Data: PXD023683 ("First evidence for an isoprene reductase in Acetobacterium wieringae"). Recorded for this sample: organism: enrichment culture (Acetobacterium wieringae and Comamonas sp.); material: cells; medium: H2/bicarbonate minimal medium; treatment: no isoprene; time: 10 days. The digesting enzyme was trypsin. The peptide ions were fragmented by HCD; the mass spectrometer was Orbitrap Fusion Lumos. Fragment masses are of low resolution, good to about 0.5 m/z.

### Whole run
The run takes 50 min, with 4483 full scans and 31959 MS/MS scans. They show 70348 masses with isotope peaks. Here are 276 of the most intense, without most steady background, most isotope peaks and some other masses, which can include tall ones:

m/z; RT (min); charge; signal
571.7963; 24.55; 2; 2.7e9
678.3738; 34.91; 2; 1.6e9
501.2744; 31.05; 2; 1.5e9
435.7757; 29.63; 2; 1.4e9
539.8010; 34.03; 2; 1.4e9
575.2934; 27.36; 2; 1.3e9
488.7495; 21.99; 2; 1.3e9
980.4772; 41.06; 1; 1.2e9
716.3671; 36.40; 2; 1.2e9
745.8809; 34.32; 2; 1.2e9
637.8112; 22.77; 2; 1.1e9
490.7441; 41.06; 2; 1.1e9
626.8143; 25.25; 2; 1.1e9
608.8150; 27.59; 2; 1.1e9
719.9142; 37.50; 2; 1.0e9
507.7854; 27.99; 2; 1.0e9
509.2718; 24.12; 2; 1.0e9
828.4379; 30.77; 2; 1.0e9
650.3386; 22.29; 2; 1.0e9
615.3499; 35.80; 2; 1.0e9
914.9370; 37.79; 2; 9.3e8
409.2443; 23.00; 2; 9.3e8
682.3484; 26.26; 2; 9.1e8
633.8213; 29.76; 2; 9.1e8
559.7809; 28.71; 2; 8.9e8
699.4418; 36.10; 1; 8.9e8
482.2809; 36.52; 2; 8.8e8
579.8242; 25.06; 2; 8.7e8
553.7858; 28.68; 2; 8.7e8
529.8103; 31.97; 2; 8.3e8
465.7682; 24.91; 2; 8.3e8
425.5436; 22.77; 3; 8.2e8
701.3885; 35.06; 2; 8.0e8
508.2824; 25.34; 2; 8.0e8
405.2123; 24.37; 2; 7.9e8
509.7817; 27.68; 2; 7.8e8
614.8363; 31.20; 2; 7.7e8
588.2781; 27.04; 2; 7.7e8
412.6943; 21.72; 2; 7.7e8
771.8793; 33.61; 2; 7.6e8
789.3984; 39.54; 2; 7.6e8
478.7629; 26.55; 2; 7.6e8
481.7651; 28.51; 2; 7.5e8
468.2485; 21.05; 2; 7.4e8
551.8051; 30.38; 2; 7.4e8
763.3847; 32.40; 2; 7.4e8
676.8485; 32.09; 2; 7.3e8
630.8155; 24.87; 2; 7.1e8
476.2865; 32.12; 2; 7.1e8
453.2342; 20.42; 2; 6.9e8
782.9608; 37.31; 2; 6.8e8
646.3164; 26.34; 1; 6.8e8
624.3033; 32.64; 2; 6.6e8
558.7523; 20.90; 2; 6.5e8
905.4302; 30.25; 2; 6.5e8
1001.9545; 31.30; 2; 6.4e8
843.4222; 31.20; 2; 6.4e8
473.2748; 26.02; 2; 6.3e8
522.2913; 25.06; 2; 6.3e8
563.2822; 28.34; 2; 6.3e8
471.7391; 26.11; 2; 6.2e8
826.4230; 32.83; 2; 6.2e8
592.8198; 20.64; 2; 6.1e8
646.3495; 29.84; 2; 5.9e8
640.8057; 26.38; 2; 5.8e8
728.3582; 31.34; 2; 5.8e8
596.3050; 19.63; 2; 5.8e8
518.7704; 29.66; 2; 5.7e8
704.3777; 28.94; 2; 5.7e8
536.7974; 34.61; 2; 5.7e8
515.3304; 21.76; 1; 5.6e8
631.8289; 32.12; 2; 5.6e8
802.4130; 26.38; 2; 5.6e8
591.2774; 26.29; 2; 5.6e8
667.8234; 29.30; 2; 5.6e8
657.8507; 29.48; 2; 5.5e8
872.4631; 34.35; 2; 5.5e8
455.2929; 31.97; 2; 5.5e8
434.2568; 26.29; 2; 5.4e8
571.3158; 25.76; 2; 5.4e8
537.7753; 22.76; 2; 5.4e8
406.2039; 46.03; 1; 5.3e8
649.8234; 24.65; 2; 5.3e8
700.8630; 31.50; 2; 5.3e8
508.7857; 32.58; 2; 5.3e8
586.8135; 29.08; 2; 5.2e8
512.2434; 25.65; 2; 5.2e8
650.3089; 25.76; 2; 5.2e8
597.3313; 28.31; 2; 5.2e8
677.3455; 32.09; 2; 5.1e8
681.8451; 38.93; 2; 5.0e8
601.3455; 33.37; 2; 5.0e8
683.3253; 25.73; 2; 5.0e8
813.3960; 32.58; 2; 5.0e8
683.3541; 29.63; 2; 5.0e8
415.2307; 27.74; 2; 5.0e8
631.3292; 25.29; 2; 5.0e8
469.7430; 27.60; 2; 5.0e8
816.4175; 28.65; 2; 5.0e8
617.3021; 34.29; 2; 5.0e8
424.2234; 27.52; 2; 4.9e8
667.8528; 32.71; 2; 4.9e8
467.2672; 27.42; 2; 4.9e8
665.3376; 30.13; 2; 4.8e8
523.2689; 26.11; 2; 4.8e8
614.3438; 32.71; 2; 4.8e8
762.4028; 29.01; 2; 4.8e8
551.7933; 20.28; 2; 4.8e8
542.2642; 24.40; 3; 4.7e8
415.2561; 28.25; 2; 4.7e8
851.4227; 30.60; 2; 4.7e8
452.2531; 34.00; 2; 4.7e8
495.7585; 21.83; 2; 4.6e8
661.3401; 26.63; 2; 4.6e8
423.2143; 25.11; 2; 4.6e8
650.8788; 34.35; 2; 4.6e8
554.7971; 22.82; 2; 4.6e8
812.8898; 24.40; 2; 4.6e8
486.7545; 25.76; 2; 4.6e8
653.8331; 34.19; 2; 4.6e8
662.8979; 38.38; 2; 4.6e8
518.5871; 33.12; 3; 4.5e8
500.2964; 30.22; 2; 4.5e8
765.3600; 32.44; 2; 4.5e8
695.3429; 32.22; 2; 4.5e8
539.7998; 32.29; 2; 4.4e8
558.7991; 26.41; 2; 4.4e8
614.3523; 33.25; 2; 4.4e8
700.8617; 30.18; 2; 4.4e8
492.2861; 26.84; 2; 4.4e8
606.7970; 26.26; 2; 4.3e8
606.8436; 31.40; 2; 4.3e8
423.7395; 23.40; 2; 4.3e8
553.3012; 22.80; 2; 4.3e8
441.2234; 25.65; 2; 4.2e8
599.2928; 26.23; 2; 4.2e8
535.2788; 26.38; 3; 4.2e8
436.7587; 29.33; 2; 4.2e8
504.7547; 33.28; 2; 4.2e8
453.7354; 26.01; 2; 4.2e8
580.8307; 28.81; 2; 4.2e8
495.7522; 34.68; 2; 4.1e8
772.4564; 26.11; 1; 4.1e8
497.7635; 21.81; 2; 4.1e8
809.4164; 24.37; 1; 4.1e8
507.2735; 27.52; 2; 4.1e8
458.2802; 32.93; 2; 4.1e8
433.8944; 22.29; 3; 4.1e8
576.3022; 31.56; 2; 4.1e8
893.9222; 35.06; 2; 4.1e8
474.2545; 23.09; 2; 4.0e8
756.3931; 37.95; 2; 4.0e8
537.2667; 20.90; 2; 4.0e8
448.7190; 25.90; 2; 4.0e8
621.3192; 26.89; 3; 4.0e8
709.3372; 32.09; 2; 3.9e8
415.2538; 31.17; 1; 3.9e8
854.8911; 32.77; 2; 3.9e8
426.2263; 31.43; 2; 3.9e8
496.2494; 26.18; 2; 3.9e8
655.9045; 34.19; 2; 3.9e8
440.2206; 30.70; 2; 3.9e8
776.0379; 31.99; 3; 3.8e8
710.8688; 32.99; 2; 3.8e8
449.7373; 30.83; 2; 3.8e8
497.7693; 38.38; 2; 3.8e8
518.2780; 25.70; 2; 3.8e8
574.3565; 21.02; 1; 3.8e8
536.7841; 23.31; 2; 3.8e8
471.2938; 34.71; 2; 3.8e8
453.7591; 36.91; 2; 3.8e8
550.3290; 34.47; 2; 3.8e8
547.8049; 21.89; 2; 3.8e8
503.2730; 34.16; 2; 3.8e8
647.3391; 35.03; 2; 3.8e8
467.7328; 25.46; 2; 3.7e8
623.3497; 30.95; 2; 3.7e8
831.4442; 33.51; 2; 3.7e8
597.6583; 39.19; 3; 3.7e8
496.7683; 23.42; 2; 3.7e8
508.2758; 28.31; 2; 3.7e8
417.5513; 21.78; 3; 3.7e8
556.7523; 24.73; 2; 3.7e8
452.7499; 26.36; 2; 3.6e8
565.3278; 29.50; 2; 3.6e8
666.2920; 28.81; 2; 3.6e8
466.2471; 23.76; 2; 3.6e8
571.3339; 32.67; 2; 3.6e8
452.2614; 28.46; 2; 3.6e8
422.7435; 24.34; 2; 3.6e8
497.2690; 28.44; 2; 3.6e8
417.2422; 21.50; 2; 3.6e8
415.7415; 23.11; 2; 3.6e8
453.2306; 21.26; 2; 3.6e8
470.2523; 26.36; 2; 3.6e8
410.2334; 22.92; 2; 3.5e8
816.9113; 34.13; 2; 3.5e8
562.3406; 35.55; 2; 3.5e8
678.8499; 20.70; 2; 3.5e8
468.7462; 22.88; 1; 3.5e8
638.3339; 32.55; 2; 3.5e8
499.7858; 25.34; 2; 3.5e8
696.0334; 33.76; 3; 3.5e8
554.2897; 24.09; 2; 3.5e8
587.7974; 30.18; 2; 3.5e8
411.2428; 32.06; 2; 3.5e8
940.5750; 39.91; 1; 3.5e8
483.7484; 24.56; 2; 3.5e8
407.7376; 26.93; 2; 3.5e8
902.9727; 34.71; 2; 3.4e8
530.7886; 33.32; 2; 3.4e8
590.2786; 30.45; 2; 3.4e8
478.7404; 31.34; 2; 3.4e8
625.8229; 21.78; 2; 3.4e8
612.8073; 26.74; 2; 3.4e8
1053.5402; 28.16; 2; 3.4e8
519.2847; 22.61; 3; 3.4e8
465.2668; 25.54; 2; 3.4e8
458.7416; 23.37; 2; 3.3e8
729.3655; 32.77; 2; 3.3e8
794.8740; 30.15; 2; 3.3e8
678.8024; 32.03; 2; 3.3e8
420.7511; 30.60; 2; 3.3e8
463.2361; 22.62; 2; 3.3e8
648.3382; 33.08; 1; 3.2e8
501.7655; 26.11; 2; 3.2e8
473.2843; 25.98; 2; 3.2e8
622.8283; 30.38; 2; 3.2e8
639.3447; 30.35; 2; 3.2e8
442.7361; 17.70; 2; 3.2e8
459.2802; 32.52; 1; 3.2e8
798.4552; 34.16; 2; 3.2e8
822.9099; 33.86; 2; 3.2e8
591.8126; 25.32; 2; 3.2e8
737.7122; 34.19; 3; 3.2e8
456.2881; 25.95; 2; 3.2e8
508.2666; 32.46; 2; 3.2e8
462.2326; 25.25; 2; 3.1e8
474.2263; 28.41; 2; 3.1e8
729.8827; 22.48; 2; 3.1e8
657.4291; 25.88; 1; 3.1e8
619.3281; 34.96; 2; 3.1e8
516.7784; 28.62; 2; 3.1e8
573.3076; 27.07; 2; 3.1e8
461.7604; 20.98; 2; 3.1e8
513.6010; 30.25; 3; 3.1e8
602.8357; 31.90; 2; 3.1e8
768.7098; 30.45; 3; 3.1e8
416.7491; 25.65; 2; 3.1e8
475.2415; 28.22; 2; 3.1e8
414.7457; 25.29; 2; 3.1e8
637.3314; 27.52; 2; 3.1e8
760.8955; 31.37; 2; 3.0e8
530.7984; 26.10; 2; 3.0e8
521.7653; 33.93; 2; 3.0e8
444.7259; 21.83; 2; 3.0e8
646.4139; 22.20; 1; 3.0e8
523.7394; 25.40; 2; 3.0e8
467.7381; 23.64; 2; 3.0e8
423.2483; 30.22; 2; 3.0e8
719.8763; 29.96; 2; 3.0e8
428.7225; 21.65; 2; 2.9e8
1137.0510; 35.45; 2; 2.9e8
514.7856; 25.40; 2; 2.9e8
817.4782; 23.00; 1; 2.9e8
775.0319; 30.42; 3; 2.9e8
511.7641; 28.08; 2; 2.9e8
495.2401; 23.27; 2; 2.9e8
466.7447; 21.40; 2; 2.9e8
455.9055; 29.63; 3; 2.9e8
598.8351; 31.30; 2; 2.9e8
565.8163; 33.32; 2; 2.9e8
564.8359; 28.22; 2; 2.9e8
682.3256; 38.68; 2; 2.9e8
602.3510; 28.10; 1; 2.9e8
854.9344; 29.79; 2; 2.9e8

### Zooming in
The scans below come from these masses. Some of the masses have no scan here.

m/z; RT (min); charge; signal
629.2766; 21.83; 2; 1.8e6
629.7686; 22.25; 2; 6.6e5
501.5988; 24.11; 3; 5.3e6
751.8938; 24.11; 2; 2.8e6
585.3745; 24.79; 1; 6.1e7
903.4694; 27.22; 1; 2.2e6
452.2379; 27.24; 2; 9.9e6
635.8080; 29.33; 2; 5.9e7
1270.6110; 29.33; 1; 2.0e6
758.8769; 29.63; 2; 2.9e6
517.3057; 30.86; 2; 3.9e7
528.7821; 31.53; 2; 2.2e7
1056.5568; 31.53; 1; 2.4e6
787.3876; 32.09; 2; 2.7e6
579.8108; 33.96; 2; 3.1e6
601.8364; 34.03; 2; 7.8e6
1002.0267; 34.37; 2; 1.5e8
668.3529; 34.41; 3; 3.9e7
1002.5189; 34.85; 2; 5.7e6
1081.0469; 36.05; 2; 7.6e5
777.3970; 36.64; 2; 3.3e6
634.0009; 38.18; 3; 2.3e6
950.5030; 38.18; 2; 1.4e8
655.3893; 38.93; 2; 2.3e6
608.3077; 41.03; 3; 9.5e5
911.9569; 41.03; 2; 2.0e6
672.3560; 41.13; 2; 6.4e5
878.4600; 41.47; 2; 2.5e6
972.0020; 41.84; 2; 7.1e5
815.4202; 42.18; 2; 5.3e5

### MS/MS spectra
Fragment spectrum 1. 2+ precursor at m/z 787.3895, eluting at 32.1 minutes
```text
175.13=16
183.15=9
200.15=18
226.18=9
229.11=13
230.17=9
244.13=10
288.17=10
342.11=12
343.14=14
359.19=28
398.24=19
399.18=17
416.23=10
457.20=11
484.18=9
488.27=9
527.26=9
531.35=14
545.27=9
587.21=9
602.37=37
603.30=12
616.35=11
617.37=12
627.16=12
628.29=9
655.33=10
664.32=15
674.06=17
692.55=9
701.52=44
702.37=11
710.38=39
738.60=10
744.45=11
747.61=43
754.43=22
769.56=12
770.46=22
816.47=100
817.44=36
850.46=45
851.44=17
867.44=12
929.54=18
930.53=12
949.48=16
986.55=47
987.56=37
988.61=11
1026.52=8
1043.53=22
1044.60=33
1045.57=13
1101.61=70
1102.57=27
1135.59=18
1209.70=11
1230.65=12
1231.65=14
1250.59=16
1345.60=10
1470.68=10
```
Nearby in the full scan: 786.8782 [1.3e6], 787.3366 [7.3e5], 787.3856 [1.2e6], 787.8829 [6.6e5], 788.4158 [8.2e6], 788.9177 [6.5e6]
Ions assigned:
| m/z | ion |
|---|---|
| 175.13 | y1 |
| 288.17 | y2 |
| 531.35 | y4 |
| 602.37 | y5 |
| 701.52 | y6 |
| 816.47 | y7 |
| 929.54 | y8 |
| 986.55 | y9 |
| 1101.61 | y10 |
| 1230.65 | y11 |
| 229.11 | b2 |
| 343.14 | b3 |
| 587.21 | b5 |
| 603.30 | y5 13C |
| 702.37 | y6 13C |
| 817.44 | y7 13C |
| 930.53 | y8 13C |
| 987.56 | y9 13C |
| 1102.57 | y10 13C |
Proposed peptides:
* LDNEDGIDVANEIR at M+1 0.90

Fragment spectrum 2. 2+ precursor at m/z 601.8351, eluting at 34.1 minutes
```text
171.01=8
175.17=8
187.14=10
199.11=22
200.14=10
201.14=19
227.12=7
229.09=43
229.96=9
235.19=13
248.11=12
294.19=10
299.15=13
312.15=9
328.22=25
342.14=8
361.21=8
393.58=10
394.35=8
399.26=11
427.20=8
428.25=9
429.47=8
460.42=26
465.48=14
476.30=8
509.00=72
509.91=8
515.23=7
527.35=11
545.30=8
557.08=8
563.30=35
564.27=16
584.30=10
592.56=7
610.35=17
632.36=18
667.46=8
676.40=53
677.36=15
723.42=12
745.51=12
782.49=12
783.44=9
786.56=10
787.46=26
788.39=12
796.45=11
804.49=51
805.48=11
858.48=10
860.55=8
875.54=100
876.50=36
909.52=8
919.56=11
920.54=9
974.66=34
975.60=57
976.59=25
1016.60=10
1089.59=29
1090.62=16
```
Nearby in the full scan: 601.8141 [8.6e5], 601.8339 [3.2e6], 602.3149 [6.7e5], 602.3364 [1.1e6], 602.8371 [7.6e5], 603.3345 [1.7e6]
Ions assigned:
| m/z | ion |
|---|---|
| 248.11 | y2 |
| 361.21 | y3 |
| 476.30 | y4 |
| 563.30 | y5 |
| 676.40 | y6 |
| 804.49 | y7 |
| 875.54 | y8 |
| 974.66 | y9 |
| 1089.59 | y10 |
| 229.09 | b2 |
| 328.22 | b3 |
| 399.26 | b4 |
| 527.35 | b5 |
| 787.46 | y7-NH3 |
| 858.48 | y8-NH3 |
| 201.14 | a2 |
| 564.27 | y5 13C |
| 677.36 | y6 13C |
| 788.39 | y7-NH3 13C |
| 805.48 | y7 13C |
| 876.50 | y8 13C |
| 1090.62 | y10 13C |
Proposed peptides:
* LDVAQISDITK 0.99

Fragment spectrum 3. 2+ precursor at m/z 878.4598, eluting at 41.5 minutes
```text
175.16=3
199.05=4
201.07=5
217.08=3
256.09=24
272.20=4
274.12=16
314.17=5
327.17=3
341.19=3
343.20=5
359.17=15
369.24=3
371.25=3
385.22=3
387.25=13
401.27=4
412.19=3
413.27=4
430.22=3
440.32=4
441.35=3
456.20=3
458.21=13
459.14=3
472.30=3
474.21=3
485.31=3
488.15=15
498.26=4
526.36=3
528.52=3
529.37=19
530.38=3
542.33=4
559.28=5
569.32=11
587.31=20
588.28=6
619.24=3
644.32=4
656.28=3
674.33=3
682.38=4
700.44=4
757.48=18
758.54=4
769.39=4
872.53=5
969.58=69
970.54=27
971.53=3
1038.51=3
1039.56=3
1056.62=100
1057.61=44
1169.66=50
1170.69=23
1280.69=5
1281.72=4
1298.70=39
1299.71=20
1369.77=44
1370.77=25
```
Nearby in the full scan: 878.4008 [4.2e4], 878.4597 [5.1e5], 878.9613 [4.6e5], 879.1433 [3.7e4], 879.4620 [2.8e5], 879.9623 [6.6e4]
Ions assigned:
| m/z | ion |
|---|---|
| 175.16 | y1 |
| 401.27 | y3 |
| 529.37 | y4 |
| 644.32 | y5 |
| 757.48 | y6 |
| 872.53 | y7 |
| 969.58 | y8 |
| 485.31 | y8^2 |
| 1056.62 | y9 |
| 1169.66 | y10 |
| 1298.70 | y11 |
| 1369.77 | y12 |
| 217.08 | b2 |
| 274.12 | b3 |
| 387.25 | b4 |
| 458.21 | b5 |
| 587.31 | b6 |
| 700.44 | b7 |
| 1038.51 | y9-H2O |
| 1280.69 | y11-H2O |
| 199.05 | b2-H2O |
| 256.09 | b3-H2O |
| 369.24 | b4-H2O |
| 440.32 | b5-H2O |
| 569.32 | b6-H2O |
| 682.38 | b7-H2O |
| 769.39 | b8-H2O |
| 359.17 | a4 |
| 430.22 | a5 |
| 559.28 | a6 |
| 459.14 | b5 13C |
| 530.38 | y4 13C |
| 588.28 | b6 13C |
| 758.54 | y6 13C |
| 970.54 | y8 13C |
| 1057.61 | y9 13C |
| 1170.69 | y10 13C |
| 1299.71 | y11 13C |
| 1370.77 | y12 13C |
Proposed peptides:
* DTGLAEISPDLDQILR 0.99

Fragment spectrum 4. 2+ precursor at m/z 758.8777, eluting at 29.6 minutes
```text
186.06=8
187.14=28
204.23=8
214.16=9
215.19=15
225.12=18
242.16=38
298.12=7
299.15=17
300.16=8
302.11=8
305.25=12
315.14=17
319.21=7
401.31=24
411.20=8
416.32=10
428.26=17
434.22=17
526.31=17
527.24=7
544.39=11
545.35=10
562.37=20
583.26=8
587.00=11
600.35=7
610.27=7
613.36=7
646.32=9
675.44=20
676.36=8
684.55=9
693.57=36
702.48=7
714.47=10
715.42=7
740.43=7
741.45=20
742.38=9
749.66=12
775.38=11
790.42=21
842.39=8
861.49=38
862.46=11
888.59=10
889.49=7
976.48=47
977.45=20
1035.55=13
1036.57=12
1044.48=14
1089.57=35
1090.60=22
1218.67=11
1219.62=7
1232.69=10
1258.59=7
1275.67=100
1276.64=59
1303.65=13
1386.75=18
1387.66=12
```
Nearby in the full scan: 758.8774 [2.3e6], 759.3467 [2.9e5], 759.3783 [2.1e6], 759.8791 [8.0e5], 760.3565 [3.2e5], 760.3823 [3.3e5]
Ions assigned:
| m/z | ion |
|---|---|
| 204.23 | y2 |
| 305.25 | y3 |
| 434.22 | y4 |
| 562.37 | y5 |
| 675.44 | y6 |
| 790.42 | y7 |
| 861.49 | y8 |
| 976.48 | y9 |
| 1089.57 | y10 |
| 1218.67 | y11 |
| 1275.67 | y12 |
| 702.48 | y13^2 |
| 242.16 | b2 |
| 299.15 | b3 |
| 428.26 | b4 |
| 842.39 | b8 |
| 186.06 | y2-H2O |
| 187.14 | y2-NH3 |
| 416.32 | y4-H2O |
| 544.39 | y5-H2O |
| 1258.59 | y12-NH3 |
| 693.57 | y13-H2O^2 |
| 225.12 | b2-NH3 |
| 411.20 | b4-NH3 |
| 214.16 | a2 |
| 676.36 | y6 13C |
| 862.46 | y8 13C |
| 977.45 | y9 13C |
| 1090.60 | y10 13C |
| 1219.62 | y11 13C |
| 1276.64 | y12 13C |
Proposed peptides:
* IQGELDADLQETGK 0.99

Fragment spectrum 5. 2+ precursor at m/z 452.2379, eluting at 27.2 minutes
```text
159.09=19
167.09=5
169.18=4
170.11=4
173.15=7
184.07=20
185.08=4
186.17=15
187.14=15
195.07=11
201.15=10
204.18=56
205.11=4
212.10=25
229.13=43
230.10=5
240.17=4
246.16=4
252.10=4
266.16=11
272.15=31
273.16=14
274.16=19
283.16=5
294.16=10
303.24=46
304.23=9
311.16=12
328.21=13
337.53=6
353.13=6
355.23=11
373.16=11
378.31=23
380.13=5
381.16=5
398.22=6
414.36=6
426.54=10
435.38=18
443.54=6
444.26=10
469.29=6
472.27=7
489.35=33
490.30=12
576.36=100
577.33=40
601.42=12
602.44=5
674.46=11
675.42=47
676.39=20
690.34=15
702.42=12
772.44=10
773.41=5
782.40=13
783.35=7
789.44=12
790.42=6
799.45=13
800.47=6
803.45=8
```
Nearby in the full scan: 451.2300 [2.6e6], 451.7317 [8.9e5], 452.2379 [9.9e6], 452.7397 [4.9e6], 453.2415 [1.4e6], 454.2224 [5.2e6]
Ions assigned:
| m/z | ion |
|---|---|
| 204.18 | y2 |
| 303.24 | y3 |
| 489.35 | y4 |
| 576.36 | y5 |
| 675.42 | y6 |
| 789.44 | y7 |
| 229.13 | b2 |
| 328.21 | b3 |
| 601.42 | b5 |
| 186.17 | y2-H2O |
| 187.14 | y2-NH3 |
| 472.27 | y4-NH3 |
| 772.44 | y7-NH3 |
| 212.10 | b2-NH3 |
| 311.16 | b3-NH3 |
| 398.22 | b4-NH3 |
| 201.15 | a2 |
| 159.09 | immonium W |
| 490.30 | y4 13C |
| 577.33 | y5 13C |
| 602.44 | b5 13C |
| 676.39 | y6 13C |
| 773.41 | y7-NH3 13C |
| 790.42 | y7 13C |
Proposed peptides:
* NNVSWVGK 0.99

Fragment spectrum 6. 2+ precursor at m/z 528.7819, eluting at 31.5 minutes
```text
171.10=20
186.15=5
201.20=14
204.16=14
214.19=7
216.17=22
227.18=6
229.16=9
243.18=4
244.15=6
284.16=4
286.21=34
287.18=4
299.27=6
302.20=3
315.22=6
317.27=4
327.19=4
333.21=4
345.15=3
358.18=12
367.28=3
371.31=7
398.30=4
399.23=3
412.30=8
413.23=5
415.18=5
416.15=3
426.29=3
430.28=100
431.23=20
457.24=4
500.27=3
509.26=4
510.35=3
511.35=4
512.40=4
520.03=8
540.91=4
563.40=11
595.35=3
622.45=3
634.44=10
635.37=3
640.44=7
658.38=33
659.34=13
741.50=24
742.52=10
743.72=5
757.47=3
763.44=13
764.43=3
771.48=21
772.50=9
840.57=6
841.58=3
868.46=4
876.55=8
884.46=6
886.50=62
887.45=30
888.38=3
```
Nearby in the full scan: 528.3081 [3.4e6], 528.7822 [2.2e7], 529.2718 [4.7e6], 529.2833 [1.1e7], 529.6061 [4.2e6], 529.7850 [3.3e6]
Ions assigned:
| m/z | ion |
|---|---|
| 204.16 | y2 |
| 333.21 | y3 |
| 430.28 | y4 |
| 658.38 | y6 |
| 771.48 | y7 |
| 886.50 | y8 |
| 171.10 | b2 |
| 286.21 | b3 |
| 186.15 | y2-H2O |
| 315.22 | y3-H2O |
| 412.30 | y4-H2O |
| 511.35 | y5-H2O |
| 640.44 | y6-H2O |
| 868.46 | y8-H2O |
| 371.31 | a4 |
| 520.03 | prec-H2O^2 |
| 431.23 | y4 13C |
| 659.34 | y6 13C |
| 772.50 | y7 13C |
| 887.45 | y8 13C |
Proposed peptides:
* GIDLEVPEGK 0.99

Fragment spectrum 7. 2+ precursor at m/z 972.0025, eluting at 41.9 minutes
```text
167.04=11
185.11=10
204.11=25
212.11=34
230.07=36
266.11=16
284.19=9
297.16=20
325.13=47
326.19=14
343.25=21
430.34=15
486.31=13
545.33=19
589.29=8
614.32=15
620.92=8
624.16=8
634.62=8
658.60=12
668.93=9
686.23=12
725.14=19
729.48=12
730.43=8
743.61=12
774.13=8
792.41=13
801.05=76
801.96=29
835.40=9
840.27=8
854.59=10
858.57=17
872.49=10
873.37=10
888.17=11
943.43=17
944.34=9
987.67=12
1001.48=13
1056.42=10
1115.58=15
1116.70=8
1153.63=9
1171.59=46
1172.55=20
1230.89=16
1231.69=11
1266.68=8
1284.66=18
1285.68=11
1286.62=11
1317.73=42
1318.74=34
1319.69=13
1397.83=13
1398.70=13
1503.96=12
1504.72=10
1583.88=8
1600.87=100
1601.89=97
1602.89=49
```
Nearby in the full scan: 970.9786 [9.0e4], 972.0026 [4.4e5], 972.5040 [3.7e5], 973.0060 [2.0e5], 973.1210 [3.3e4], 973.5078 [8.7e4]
Ions assigned:
| m/z | ion |
|---|---|
| 204.11 | y2 |
| 430.34 | y4 |
| 545.33 | y5 |
| 658.60 | y6 |
| 729.48 | y7 |
| 858.57 | y8 |
| 987.67 | y9 |
| 1115.58 | y10 |
| 1317.73 | y12 |
| 1600.87 | y15 |
| 801.05 | y15^2 |
| 230.07 | b2 |
| 343.25 | b3 |
| 1285.68 | b12 |
| 743.61 | y14-H2O^2 |
| 1583.88 | y15-NH3 |
| 212.11 | b2-H2O |
| 325.13 | b3-H2O |
| 1116.70 | y10 13C |
| 1286.62 | b12 13C |
| 1318.74 | y12 13C |
| 1601.89 | y15 13C |
Proposed peptides:
* [Carbamyl]-VSIPSVSDQEEALDLIGK 0.80
* another sequence or form 0.20

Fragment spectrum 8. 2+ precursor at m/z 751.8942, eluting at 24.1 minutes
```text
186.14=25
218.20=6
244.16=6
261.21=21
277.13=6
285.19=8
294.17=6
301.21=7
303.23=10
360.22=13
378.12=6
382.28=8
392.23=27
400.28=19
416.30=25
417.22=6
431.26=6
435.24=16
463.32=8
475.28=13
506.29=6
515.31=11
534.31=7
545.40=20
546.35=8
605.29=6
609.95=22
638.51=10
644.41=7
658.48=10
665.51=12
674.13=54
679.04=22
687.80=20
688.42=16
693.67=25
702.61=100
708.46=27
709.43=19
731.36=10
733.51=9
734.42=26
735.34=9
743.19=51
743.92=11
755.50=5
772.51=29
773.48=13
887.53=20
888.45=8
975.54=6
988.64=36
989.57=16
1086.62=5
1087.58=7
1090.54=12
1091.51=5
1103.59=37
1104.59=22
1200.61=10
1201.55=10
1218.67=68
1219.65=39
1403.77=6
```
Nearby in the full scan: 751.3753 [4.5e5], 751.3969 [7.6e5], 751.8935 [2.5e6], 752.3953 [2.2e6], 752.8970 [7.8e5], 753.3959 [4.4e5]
Ions assigned:
| m/z | ion |
|---|---|
| 303.23 | y2 |
| 416.30 | y3 |
| 545.40 | y4 |
| 658.48 | y5 |
| 772.51 | y6 |
| 887.53 | y7 |
| 988.64 | y8 |
| 1103.59 | y9 |
| 1218.67 | y10 |
| 609.95 | y10^2 |
| 674.13 | y11^2 |
| 1403.77 | y12 |
| 702.61 | y12^2 |
| 285.19 | b3 |
| 400.28 | b4 |
| 515.31 | b5 |
| 731.36 | b7 |
| 1087.58 | b10 |
| 1200.61 | b11 |
| 679.04 | b12^2 |
| 755.50 | y6-NH3 |
| 435.24 | y7-H2O^2 |
| 1086.62 | y9-NH3 |
| 1201.55 | y10-NH3 |
| 382.28 | b4-H2O |
| 743.19 | prec-H2O^2 |
| 417.22 | y3 13C |
| 546.35 | y4 13C |
| 773.48 | y6 13C |
| 888.45 | y7 13C |
| 989.57 | y8 13C |
| 1104.59 | y9 13C |
| 1219.65 | y10 13C |
Proposed peptides:
* VGKDDTDNLEIRK 0.99

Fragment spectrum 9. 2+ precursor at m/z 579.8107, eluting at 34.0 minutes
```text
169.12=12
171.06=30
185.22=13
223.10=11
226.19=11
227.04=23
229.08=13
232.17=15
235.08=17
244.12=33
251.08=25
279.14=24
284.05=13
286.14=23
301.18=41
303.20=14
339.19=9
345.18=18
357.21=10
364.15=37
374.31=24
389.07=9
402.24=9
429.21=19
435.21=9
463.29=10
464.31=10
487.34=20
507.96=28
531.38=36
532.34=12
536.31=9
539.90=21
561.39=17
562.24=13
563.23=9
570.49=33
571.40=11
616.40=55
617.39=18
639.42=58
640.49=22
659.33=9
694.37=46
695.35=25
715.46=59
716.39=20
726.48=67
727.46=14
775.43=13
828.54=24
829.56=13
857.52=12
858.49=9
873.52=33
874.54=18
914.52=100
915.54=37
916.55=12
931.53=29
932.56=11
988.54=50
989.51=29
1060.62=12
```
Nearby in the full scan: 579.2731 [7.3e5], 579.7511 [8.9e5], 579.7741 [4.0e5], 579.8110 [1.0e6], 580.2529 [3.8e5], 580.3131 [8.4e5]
Ions assigned:
| m/z | ion |
|---|---|
| 244.12 | y2 |
| 301.18 | y3 |
| 429.21 | y4 |
| 639.42 | y6 |
| 726.48 | y7 |
| 364.15 | y7^2 |
| 873.52 | y8 |
| 988.54 | y9 |
| 171.06 | b2 |
| 286.14 | b3 |
| 226.19 | y2-H2O |
| 570.49 | prec-H2O^2 |
| 640.49 | y6 13C |
| 727.46 | y7 13C |
| 874.54 | y8 13C |
| 989.51 | y9 13C |
Proposed peptides:
* GLDFSPIQGPK 0.98

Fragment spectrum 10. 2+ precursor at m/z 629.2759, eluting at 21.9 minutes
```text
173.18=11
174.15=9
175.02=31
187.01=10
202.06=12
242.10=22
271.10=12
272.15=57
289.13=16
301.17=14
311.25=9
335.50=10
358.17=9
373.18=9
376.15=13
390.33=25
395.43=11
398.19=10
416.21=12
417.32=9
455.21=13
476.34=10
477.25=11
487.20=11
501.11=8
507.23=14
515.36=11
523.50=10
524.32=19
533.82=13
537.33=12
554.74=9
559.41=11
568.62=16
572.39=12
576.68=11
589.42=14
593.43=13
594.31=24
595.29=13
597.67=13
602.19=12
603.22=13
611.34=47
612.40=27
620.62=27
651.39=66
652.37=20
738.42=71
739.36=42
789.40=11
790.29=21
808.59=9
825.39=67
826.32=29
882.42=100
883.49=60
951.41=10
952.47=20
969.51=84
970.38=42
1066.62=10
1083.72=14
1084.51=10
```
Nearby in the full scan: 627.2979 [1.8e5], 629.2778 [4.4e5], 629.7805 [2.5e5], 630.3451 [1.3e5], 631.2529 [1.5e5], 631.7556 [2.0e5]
Ions assigned:
| m/z | ion |
|---|---|
| 390.33 | y3 |
| 537.33 | y4 |
| 594.31 | y5 |
| 651.39 | y6 |
| 738.42 | y7 |
| 825.39 | y8 |
| 882.42 | y9 |
| 969.51 | y10 |
| 376.15 | b4 |
| 373.18 | y3-NH3 |
| 358.17 | b4-H2O |
| 416.21 | b5-NH3 |
| 175.02 | b2 or y1 |
| 271.10 | b3-H2O or y2-H2O |
| 272.15 | b3-NH3 or y2-NH3 |
| 289.13 | b3 or y2 |
| 951.41 | b11-H2O or y10-H2O |
| 952.47 | b11-NH3 or y10-NH3 |
| 1083.72 | y11 or b12 |
| 620.62 | prec-H2O^2 |
| 595.29 | y5 13C |
| 652.37 | y6 13C |
| 739.36 | y7 13C |
| 826.32 | y8 13C |
| 883.49 | y9 13C |
| 970.38 | y10 13C |
Proposed peptides:
* SSNSGSSGGFTNR 0.99

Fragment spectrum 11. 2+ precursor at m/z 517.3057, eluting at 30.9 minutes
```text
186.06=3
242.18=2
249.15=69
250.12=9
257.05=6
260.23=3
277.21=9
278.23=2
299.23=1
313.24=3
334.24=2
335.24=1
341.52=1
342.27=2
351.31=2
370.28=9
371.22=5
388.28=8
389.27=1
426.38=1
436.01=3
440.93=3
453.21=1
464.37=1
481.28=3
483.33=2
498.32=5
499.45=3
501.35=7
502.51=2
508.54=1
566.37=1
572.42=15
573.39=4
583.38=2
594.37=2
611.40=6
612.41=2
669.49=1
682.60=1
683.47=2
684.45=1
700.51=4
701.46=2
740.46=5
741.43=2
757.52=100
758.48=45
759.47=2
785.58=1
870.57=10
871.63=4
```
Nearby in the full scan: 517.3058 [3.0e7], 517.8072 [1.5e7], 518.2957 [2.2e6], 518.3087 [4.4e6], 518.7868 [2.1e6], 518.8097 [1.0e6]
Ions assigned:
| m/z | ion |
|---|---|
| 260.23 | y2 |
| 388.28 | y3 |
| 501.35 | y4 |
| 572.42 | y5 |
| 700.51 | y6 |
| 757.52 | y7 |
| 870.57 | y8 |
| 436.01 | y8^2 |
| 277.21 | b2 |
| 370.28 | y3-H2O |
| 683.47 | y6-NH3 |
| 740.46 | y7-NH3 |
| 249.15 | a2 |
| 389.27 | y3 13C |
| 502.51 | y4 13C |
| 573.39 | y5 13C |
| 684.45 | y6-NH3 13C |
| 701.46 | y6 13C |
| 741.43 | y7-NH3 13C |
| 758.48 | y7 13C |
| 871.63 | y8 13C |
Proposed peptides:
* YIGQAIQIK 0.99

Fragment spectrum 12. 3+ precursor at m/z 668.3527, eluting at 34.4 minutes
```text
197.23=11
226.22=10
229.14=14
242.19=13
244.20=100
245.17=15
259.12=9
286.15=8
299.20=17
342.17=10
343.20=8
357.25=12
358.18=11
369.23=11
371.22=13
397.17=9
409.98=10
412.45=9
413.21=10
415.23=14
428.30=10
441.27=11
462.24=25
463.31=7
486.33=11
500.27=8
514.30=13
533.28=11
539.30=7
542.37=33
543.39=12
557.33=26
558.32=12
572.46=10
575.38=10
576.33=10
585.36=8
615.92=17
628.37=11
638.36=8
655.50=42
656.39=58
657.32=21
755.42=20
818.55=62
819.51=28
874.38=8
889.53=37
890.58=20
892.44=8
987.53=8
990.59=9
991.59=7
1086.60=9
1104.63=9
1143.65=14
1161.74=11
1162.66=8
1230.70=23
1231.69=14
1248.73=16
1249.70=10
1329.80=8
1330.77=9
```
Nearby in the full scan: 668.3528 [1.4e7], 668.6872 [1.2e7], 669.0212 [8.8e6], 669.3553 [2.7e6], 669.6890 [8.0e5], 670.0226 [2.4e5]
Ions assigned:
| m/z | ion |
|---|---|
| 244.20 | y2 |
| 357.25 | y3 |
| 428.30 | y4 |
| 542.37 | y5 |
| 655.50 | y6 |
| 818.55 | y7 |
| 409.98 | y7^2 |
| 889.53 | y8 |
| 990.59 | y9 |
| 1104.63 | y11 |
| 1161.74 | y12 |
| 1248.73 | y13 |
| 242.19 | b3 |
| 371.22 | b4 |
| 500.27 | b5 |
| 557.33 | b6 |
| 656.39 | b7 |
| 755.42 | b8 |
| 226.22 | y2-H2O |
| 1143.65 | y12-H2O |
| 572.46 | y12-H2O^2 |
| 1230.70 | y13-H2O |
| 615.92 | y13-H2O^2 |
| 1329.80 | y14-H2O |
| 539.30 | b6-H2O |
| 441.27 | b10-H2O^2 |
| 628.37 | a7 |
| 638.36 | b7-H2O or y6-NH3 |
| 1086.60 | y11-H2O or a13 |
| 543.39 | y5 13C |
| 558.32 | b6 13C |
| 657.32 | b7 13C |
| 819.51 | y7 13C |
| 890.58 | y8 13C |
| 1162.66 | y12 13C |
| 1231.69 | y13-H2O 13C |
| 1249.70 | y13 13C |
Proposed peptides:
* AAVEEGVVSGGGTAYINAIPK 0.99

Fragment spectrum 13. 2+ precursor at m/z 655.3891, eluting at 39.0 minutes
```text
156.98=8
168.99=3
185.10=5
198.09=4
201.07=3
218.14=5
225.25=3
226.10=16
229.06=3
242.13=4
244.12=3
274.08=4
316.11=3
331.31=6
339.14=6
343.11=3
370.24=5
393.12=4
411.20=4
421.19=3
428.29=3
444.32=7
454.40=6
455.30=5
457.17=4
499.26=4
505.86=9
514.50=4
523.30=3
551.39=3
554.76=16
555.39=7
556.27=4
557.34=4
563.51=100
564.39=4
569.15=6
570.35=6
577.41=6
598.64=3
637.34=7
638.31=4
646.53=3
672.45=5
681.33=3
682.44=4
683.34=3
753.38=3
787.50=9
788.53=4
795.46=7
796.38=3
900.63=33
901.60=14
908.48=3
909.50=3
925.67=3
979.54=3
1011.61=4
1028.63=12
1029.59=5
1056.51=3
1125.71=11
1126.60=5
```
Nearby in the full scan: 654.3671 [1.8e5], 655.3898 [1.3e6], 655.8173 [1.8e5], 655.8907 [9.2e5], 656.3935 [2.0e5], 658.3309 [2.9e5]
Ions assigned:
| m/z | ion |
|---|---|
| 218.14 | y2 |
| 331.31 | y3 |
| 444.32 | y4 |
| 557.34 | y5 |
| 672.45 | y6 |
| 787.50 | y7 |
| 900.63 | y8 |
| 1028.63 | y9 |
| 1125.71 | y10 |
| 563.51 | y10^2 |
| 185.10 | b2 |
| 523.30 | b5 |
| 753.38 | b7 |
| 979.54 | b9 |
| 1011.61 | y9-NH3 |
| 505.86 | y9-H2O^2 |
| 554.76 | y10-H2O^2 or y10-NH3^2 |
| 788.53 | y7 13C |
| 901.60 | y8 13C |
| 1029.59 | y9 13C |
| 1126.60 | y10 13C |
Proposed peptides:
* LAPQLDDILLAK 0.99

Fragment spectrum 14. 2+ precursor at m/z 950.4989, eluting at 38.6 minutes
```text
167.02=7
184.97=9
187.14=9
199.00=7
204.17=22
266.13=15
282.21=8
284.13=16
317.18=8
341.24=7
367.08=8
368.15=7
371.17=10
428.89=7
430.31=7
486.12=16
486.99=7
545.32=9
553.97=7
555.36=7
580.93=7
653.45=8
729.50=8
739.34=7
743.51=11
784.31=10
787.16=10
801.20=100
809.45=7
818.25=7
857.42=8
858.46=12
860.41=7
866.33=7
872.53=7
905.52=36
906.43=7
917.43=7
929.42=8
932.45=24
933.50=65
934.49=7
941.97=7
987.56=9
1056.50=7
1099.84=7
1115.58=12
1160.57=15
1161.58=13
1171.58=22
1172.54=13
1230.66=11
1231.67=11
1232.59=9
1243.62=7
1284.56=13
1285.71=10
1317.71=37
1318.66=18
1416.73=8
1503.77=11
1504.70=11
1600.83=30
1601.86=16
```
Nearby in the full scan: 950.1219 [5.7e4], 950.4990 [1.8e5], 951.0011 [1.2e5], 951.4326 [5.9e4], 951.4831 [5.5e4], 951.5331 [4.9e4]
Ions assigned:
| m/z | ion |
|---|---|
| 204.17 | y2 |
| 317.18 | y3 |
| 430.31 | y4 |
| 545.32 | y5 |
| 729.50 | y7 |
| 858.46 | y8 |
| 987.56 | y9 |
| 1115.58 | y10 |
| 1230.66 | y11 |
| 1317.71 | y12 |
| 1416.73 | y13 |
| 1503.77 | y14 |
| 1600.83 | y15 |
| 801.20 | y15^2 |
| 857.42 | y16^2 |
| 187.14 | b2 |
| 1171.58 | b11 |
| 743.51 | y14-H2O^2 |
| 282.21 | b3-H2O |
| 653.45 | b7-NH3 |
| 555.36 | a6 |
| 1172.54 | b11 13C |
| 1318.66 | y12 13C |
| 1504.70 | y14 13C |
| 1601.86 | y15 13C |
Proposed peptides:
* VSIPSVSDQEEALDLIGK 0.99

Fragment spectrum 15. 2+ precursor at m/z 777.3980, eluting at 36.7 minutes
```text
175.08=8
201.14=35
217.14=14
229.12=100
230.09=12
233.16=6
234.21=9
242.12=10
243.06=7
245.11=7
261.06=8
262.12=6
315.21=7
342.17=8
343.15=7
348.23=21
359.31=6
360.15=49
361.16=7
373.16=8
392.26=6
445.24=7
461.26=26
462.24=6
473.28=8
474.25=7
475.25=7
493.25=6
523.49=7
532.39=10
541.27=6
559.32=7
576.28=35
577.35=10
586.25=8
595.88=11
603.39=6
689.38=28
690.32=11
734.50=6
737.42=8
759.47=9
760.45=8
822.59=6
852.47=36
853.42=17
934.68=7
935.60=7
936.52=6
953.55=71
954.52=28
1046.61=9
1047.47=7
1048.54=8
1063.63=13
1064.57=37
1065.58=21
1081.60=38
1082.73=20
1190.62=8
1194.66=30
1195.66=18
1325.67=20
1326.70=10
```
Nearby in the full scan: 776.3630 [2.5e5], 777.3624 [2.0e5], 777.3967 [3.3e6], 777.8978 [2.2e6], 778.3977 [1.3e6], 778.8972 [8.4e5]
Ions assigned:
| m/z | ion |
|---|---|
| 234.21 | y2 |
| 348.23 | y3 |
| 461.26 | y4 |
| 576.28 | y5 |
| 689.38 | y6 |
| 852.47 | y7 |
| 953.55 | y8 |
| 1081.60 | y9 |
| 541.27 | y9^2 |
| 1194.66 | y10 |
| 1325.67 | y11 |
| 229.12 | b2 |
| 360.15 | b3 |
| 473.28 | b4 |
| 217.14 | y2-NH3 |
| 559.32 | y5-NH3 |
| 1063.63 | y9-H2O |
| 1064.57 | y9-NH3 |
| 532.39 | y9-H2O^2 |
| 342.17 | b3-H2O |
| 201.14 | a2 |
| 445.24 | a4 |
| 361.16 | b3 13C |
| 462.24 | y4 13C |
| 577.35 | y5 13C |
| 690.32 | y6 13C |
| 853.42 | y7 13C |
| 954.52 | y8 13C |
| 1065.58 | y9-NH3 13C |
| 1082.73 | y9 13C |
| 1195.66 | y10 13C |
| 1326.70 | y11 13C |
Proposed peptides:
* VEMLQTYIDLNSK 0.99

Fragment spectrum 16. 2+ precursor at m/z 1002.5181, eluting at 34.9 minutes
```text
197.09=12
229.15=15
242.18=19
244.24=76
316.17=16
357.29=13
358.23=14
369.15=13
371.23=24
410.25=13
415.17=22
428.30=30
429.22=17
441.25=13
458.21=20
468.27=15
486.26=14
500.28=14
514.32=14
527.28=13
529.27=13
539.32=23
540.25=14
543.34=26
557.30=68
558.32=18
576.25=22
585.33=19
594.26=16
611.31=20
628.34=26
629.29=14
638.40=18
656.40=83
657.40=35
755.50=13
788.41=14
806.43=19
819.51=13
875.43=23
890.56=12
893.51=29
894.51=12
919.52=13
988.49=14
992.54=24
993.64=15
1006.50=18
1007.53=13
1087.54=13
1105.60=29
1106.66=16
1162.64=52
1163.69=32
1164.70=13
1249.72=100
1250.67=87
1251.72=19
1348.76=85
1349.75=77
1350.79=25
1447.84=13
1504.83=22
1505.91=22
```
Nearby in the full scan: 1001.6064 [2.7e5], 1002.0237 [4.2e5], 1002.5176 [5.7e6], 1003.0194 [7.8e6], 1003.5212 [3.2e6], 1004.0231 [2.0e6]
Against scan 12, the neutral mass is about 0.99 Da heavier. Shared peaks include that scan's b3, b4, b5, b6, b8, y2, y3 and y4.
Ions assigned:
| m/z | ion |
|---|---|
| 244.24 | y2 |
| 357.29 | y3 |
| 428.30 | y4 |
| 543.34 | y5 |
| 819.51 | y7 |
| 890.56 | y8 |
| 1105.60 | y11 |
| 1162.64 | y12 |
| 1249.72 | y13 |
| 1348.76 | y14 |
| 1447.84 | y15 |
| 1504.83 | y16 |
| 242.18 | b3 |
| 371.23 | b4 |
| 500.28 | b5 |
| 557.30 | b6 |
| 755.50 | b8 |
| 410.25 | y4-H2O |
| 539.32 | b6-H2O |
| 529.27 | a6 |
| 628.34 | a7 |
| 638.40 | y6-H2O or b7-H2O |
| 656.40 | y6 or b7 |
| 558.32 | b6 13C |
| 1106.66 | y11 13C |
| 1163.69 | y12 13C |
| 1250.67 | y13 13C |
| 1349.75 | y14 13C |
| 1505.91 | y16 13C |
Proposed peptides:
* AAVEEGVVSGGGTAYIN[Deamidated]AIPK 0.95

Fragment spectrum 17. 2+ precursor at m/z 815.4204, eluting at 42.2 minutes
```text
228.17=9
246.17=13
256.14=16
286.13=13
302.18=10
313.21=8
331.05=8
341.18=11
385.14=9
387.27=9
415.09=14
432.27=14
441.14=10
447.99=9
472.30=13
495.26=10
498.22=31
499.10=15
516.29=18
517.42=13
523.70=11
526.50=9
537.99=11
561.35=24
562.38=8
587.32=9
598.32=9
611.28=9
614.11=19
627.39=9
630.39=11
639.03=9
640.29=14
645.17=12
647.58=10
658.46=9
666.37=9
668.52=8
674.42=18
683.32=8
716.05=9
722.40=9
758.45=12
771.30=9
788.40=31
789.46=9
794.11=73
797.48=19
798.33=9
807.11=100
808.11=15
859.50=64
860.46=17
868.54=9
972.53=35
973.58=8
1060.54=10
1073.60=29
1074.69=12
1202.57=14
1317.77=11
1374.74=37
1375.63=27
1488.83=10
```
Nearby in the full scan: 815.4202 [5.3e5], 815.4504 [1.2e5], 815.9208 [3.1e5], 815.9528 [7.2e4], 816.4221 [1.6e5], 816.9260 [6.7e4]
Ions assigned:
| m/z | ion |
|---|---|
| 246.17 | y2 |
| 432.27 | y4 |
| 561.35 | y5 |
| 674.42 | y6 |
| 788.40 | y7 |
| 859.50 | y8 |
| 972.53 | y9 |
| 1073.60 | y10 |
| 1202.57 | y11 |
| 1317.77 | y12 |
| 1374.74 | y13 |
| 256.14 | b2 |
| 313.21 | b3 |
| 658.46 | b6 |
| 640.29 | b6-H2O |
| 630.39 | a6 |
| 228.17 | a2 or y2-H2O |
| 562.38 | y5 13C |
| 789.46 | y7 13C |
| 860.46 | y8 13C |
| 973.58 | y9 13C |
| 1074.69 | y10 13C |
| 1375.63 | y13 13C |
Proposed peptides:
* [Carbamyl]-VIGDETLANLEADVK 0.60
* another sequence or form 0.40

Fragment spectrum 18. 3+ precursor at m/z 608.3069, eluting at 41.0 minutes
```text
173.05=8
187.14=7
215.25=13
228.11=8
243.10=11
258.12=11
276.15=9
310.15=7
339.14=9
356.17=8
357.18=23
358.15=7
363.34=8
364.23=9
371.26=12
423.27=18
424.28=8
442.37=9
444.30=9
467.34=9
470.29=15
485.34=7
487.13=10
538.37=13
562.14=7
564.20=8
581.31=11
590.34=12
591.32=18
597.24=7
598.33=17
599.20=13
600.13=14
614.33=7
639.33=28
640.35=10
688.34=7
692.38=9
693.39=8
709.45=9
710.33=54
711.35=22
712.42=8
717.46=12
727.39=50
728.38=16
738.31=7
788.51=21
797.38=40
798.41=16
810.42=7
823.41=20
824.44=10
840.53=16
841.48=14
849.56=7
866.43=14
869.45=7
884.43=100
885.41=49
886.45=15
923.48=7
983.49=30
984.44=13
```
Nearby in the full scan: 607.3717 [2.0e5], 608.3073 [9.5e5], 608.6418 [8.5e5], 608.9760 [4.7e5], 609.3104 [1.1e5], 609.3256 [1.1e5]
Ions assigned:
| m/z | ion |
|---|---|
| 276.15 | y2 |
| 423.27 | y3 |
| 538.37 | y4 |
| 639.33 | y5 |
| 710.33 | y6 |
| 797.38 | y7 |
| 884.43 | y8 |
| 983.49 | y9 |
| 243.10 | b2 |
| 357.18 | b3 |
| 470.29 | b4 |
| 598.33 | b5 |
| 727.39 | b6 |
| 840.53 | b7 |
| 866.43 | y8-H2O |
| 339.14 | b3-H2O |
| 581.31 | b5-NH3 |
| 709.45 | b6-H2O |
| 823.41 | b7-NH3 |
| 215.25 | a2 |
| 358.15 | b3 13C |
| 640.35 | y5 13C |
| 711.35 | y6 13C |
| 728.38 | b6 13C |
| 798.41 | y7 13C |
| 824.44 | b7-NH3 13C |
| 885.41 | y8 13C |
| 984.44 | y9 13C |
Proposed peptides:
* LENLQELVSSATDFEK 0.99

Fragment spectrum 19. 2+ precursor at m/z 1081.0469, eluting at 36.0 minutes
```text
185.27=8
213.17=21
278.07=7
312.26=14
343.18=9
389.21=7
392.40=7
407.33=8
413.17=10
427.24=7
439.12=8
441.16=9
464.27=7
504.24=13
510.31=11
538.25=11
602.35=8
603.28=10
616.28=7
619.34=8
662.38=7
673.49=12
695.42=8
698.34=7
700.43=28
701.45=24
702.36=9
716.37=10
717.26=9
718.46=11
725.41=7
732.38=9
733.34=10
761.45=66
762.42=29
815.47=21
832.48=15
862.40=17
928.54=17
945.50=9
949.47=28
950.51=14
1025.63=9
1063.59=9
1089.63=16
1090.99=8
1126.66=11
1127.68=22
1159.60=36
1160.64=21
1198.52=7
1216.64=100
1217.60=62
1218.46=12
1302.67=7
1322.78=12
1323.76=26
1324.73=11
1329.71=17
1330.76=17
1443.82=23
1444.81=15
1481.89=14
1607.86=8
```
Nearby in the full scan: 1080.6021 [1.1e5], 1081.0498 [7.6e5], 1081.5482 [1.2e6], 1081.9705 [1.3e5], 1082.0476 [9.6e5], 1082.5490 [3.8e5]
Ions assigned:
| m/z | ion |
|---|---|
| 464.27 | y4 |
| 761.45 | y7 |
| 862.40 | y8 |
| 949.47 | y9 |
| 1159.60 | y11 |
| 1216.64 | y12 |
| 1329.71 | y13 |
| 1443.82 | y14 |
| 213.17 | b2 |
| 312.26 | b3 |
| 441.16 | b4 |
| 718.46 | b6 |
| 832.48 | b7 |
| 945.50 | b8 |
| 1198.52 | y12-H2O |
| 538.25 | b5-NH3 |
| 700.43 | b6-H2O |
| 815.47 | b7-NH3 |
| 928.54 | b8-NH3 |
| 185.27 | a2 |
| 762.42 | y7 13C |
| 950.51 | y9 13C |
| 1160.64 | y11 13C |
| 1217.60 | y12 13C |
| 1330.76 | y13 13C |
| 1444.81 | y14 13C |
Proposed peptides:
* VLVENYNIGPISTPEADMAK 0.99

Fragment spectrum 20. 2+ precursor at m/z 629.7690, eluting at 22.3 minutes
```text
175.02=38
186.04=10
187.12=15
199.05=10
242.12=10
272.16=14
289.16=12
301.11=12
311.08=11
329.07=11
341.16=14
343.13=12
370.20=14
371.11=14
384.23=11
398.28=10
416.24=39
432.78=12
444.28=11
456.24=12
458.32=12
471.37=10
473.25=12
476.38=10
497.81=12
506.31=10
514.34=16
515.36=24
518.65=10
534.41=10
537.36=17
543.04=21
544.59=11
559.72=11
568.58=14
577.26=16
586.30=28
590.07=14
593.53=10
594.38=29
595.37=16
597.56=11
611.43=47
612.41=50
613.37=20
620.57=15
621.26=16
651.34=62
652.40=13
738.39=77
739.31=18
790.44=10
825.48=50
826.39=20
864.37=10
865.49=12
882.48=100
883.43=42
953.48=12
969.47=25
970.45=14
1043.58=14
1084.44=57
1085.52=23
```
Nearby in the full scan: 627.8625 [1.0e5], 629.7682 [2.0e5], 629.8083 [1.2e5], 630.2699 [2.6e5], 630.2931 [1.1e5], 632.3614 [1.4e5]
Compared with scan 10, this peptide measures about 0.99 Da heavier. Recurring here: scan 10's y4, y5, y6, y7, y8, y9 and y10.
Ions assigned:
| m/z | ion |
|---|---|
| 289.16 | y2 |
| 537.36 | y4 |
| 594.38 | y5 |
| 651.34 | y6 |
| 738.39 | y7 |
| 825.48 | y8 |
| 882.48 | y9 |
| 969.47 | y10 |
| 543.04 | y11^2 |
| 586.30 | y12^2 |
| 416.24 | b5-H2O |
| 175.02 | b2 or y1 |
| 272.16 | b3-H2O or y2-NH3 |
| 577.26 | y5-NH3 or y12-H2O^2 |
| 1084.44 | y11 or b12 |
| 652.40 | y6 13C |
| 739.31 | y7 13C |
| 826.39 | y8 13C |
| 883.43 | y9 13C |
Proposed peptides:
* SSN[Deamidated]SGSSGGFTNR 0.98

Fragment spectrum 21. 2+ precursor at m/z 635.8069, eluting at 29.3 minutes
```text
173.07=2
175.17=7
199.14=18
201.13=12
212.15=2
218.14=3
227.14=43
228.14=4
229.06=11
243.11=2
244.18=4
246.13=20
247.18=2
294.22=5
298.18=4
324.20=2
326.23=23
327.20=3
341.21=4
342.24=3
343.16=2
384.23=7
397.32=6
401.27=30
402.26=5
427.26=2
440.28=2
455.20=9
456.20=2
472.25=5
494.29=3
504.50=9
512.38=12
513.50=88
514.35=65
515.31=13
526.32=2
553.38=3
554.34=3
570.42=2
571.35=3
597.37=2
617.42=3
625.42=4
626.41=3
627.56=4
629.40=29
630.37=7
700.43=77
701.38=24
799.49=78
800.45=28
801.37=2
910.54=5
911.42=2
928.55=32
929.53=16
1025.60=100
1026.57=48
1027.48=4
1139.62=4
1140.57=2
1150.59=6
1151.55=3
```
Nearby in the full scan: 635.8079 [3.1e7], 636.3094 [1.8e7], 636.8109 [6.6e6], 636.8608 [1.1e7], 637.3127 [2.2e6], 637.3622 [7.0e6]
Ions assigned:
| m/z | ion |
|---|---|
| 175.17 | y1 |
| 401.27 | y3 |
| 629.40 | y5 |
| 700.43 | y6 |
| 799.49 | y7 |
| 928.55 | y8 |
| 1025.60 | y9 |
| 513.50 | y9^2 |
| 1139.62 | y10 |
| 246.13 | b2 |
| 472.25 | b4 |
| 571.35 | b5 |
| 384.23 | y3-NH3 |
| 910.54 | y8-H2O |
| 504.50 | y9-H2O^2 |
| 229.06 | b2-NH3 |
| 326.23 | b3-NH3 |
| 455.20 | b4-NH3 |
| 553.38 | b5-H2O |
| 554.34 | b5-NH3 |
| 625.42 | b6-NH3 |
| 218.14 | a2 |
| 402.26 | y3 13C |
| 456.20 | b4-NH3 13C |
| 630.37 | y5 13C |
| 701.38 | y6 13C |
| 800.45 | y7 13C |
| 929.53 | y8 13C |
| 1026.57 | y9 13C |
| 1140.57 | y10 13C |
Proposed peptides:
* MNPEVADIPER 0.99

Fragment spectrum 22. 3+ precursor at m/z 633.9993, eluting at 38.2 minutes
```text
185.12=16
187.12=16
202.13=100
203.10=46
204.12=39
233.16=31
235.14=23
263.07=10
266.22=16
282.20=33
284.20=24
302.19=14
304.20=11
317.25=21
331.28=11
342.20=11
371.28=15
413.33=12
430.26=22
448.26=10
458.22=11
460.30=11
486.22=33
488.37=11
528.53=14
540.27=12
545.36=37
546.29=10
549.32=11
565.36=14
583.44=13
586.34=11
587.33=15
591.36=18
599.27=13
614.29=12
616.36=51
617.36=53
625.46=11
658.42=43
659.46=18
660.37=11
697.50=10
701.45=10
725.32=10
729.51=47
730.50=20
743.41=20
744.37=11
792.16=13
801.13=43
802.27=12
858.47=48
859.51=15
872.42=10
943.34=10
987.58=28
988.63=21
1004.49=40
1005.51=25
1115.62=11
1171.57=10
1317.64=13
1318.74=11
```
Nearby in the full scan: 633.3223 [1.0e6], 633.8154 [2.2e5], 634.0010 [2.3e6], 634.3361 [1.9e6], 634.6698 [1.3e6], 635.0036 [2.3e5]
Same neutral mass as scan 14, at another charge and at about the same time. Shared peaks include scan 14's y4, y5, y7, y8, y9, y10, y12 and y15^2.
Ions assigned:
| m/z | ion |
|---|---|
| 204.12 | y2 |
| 317.25 | y3 |
| 430.26 | y4 |
| 545.36 | y5 |
| 658.42 | y6 |
| 729.51 | y7 |
| 858.47 | y8 |
| 987.58 | y9 |
| 1115.62 | y10 |
| 1317.64 | y12 |
| 801.13 | y15^2 |
| 187.12 | b2 |
| 583.44 | b6 |
| 1171.57 | b11 |
| 586.34 | b11^2 |
| 413.33 | y4-NH3 |
| 549.32 | y10-H2O^2 |
| 743.41 | y14-H2O^2 |
| 282.20 | b3-H2O |
| 565.36 | b6-H2O |
| 448.26 | b9-H2O^2 |
| 546.29 | y5 13C |
| 730.50 | y7 13C |
| 859.51 | y8 13C |
| 988.63 | y9 13C |
| 1318.74 | y12 13C |
Proposed peptides:
* VSIPSVSDQEEALDLIGK 0.99

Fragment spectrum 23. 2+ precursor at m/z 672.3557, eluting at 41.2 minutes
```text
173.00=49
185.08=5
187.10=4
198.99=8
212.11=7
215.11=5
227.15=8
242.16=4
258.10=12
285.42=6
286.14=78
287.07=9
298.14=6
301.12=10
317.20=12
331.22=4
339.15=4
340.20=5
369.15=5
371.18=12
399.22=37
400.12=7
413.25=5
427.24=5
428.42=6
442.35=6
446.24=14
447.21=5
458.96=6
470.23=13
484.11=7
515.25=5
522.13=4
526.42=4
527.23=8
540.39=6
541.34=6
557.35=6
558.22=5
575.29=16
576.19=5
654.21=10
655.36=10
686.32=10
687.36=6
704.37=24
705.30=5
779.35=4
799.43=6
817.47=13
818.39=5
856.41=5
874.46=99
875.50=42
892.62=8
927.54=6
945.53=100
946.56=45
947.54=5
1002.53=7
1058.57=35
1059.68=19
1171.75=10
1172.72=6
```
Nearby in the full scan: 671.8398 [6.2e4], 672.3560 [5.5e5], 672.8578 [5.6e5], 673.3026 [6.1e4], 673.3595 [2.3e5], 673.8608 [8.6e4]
Ions assigned:
| m/z | ion |
|---|---|
| 317.20 | y3 |
| 446.24 | y4 |
| 575.29 | y5 |
| 704.37 | y6 |
| 817.47 | y7 |
| 874.46 | y8 |
| 945.53 | y9 |
| 1058.57 | y10 |
| 1171.75 | y11 |
| 173.00 | b1 |
| 286.14 | b2 |
| 399.22 | b3 |
| 470.23 | b4 |
| 527.23 | b5 |
| 242.16 | y2-H2O |
| 557.35 | y5-H2O |
| 686.32 | y6-H2O |
| 799.43 | y7-H2O |
| 856.41 | y8-H2O |
| 927.54 | y9-H2O |
| 258.10 | a2 |
| 371.18 | a3 |
| 442.35 | a4 |
| 400.12 | b3 13C |
| 447.21 | y4 13C |
| 576.19 | y5 13C |
| 705.30 | y6 13C |
| 818.39 | y7 13C |
| 875.50 | y8 13C |
| 946.56 | y9 13C |
| 1059.68 | y10 13C |
| 1172.72 | y11 13C |
Proposed peptides:
* [Carbamyl]-EIIAGIEEEGLK 0.90

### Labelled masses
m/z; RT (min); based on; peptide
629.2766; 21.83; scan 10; SSNSGSSGGFTNR
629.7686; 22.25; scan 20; SSN[Deamidated]SGSSGGFTNR
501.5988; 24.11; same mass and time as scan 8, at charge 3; VGKDDTDNLEIRK
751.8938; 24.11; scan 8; VGKDDTDNLEIRK
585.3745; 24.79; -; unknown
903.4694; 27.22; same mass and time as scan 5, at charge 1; NNVSWVGK
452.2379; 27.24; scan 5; NNVSWVGK
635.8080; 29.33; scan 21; MNPEVADIPER
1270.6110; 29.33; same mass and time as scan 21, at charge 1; MNPEVADIPER
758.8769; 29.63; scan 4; IQGELDADLQETGK
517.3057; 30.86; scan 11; YIGQAIQIK
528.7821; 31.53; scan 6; GIDLEVPEGK
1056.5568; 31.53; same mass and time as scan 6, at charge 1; GIDLEVPEGK
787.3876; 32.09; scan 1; LDNEDGIDVANEIR at M+1
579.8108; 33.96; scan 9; GLDFSPIQGPK
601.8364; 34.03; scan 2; LDVAQISDITK
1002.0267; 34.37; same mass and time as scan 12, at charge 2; AAVEEGVVSGGGTAYINAIPK
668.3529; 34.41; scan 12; AAVEEGVVSGGGTAYINAIPK
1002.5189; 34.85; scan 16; AAVEEGVVSGGGTAYIN[Deamidated]AIPK
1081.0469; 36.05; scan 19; VLVENYNIGPISTPEADMAK
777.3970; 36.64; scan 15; VEMLQTYIDLNSK
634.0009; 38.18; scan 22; VSIPSVSDQEEALDLIGK
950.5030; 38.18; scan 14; VSIPSVSDQEEALDLIGK
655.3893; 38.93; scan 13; LAPQLDDILLAK
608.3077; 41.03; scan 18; LENLQELVSSATDFEK
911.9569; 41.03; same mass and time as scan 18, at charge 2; LENLQELVSSATDFEK
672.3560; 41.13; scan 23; [Carbamyl]-EIIAGIEEEGLK
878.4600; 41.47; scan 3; DTGLAEISPDLDQILR
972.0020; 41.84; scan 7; [Carbamyl]-VSIPSVSDQEEALDLIGK (uncertain)
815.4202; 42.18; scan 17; [Carbamyl]-VIGDETLANLEADVK (uncertain)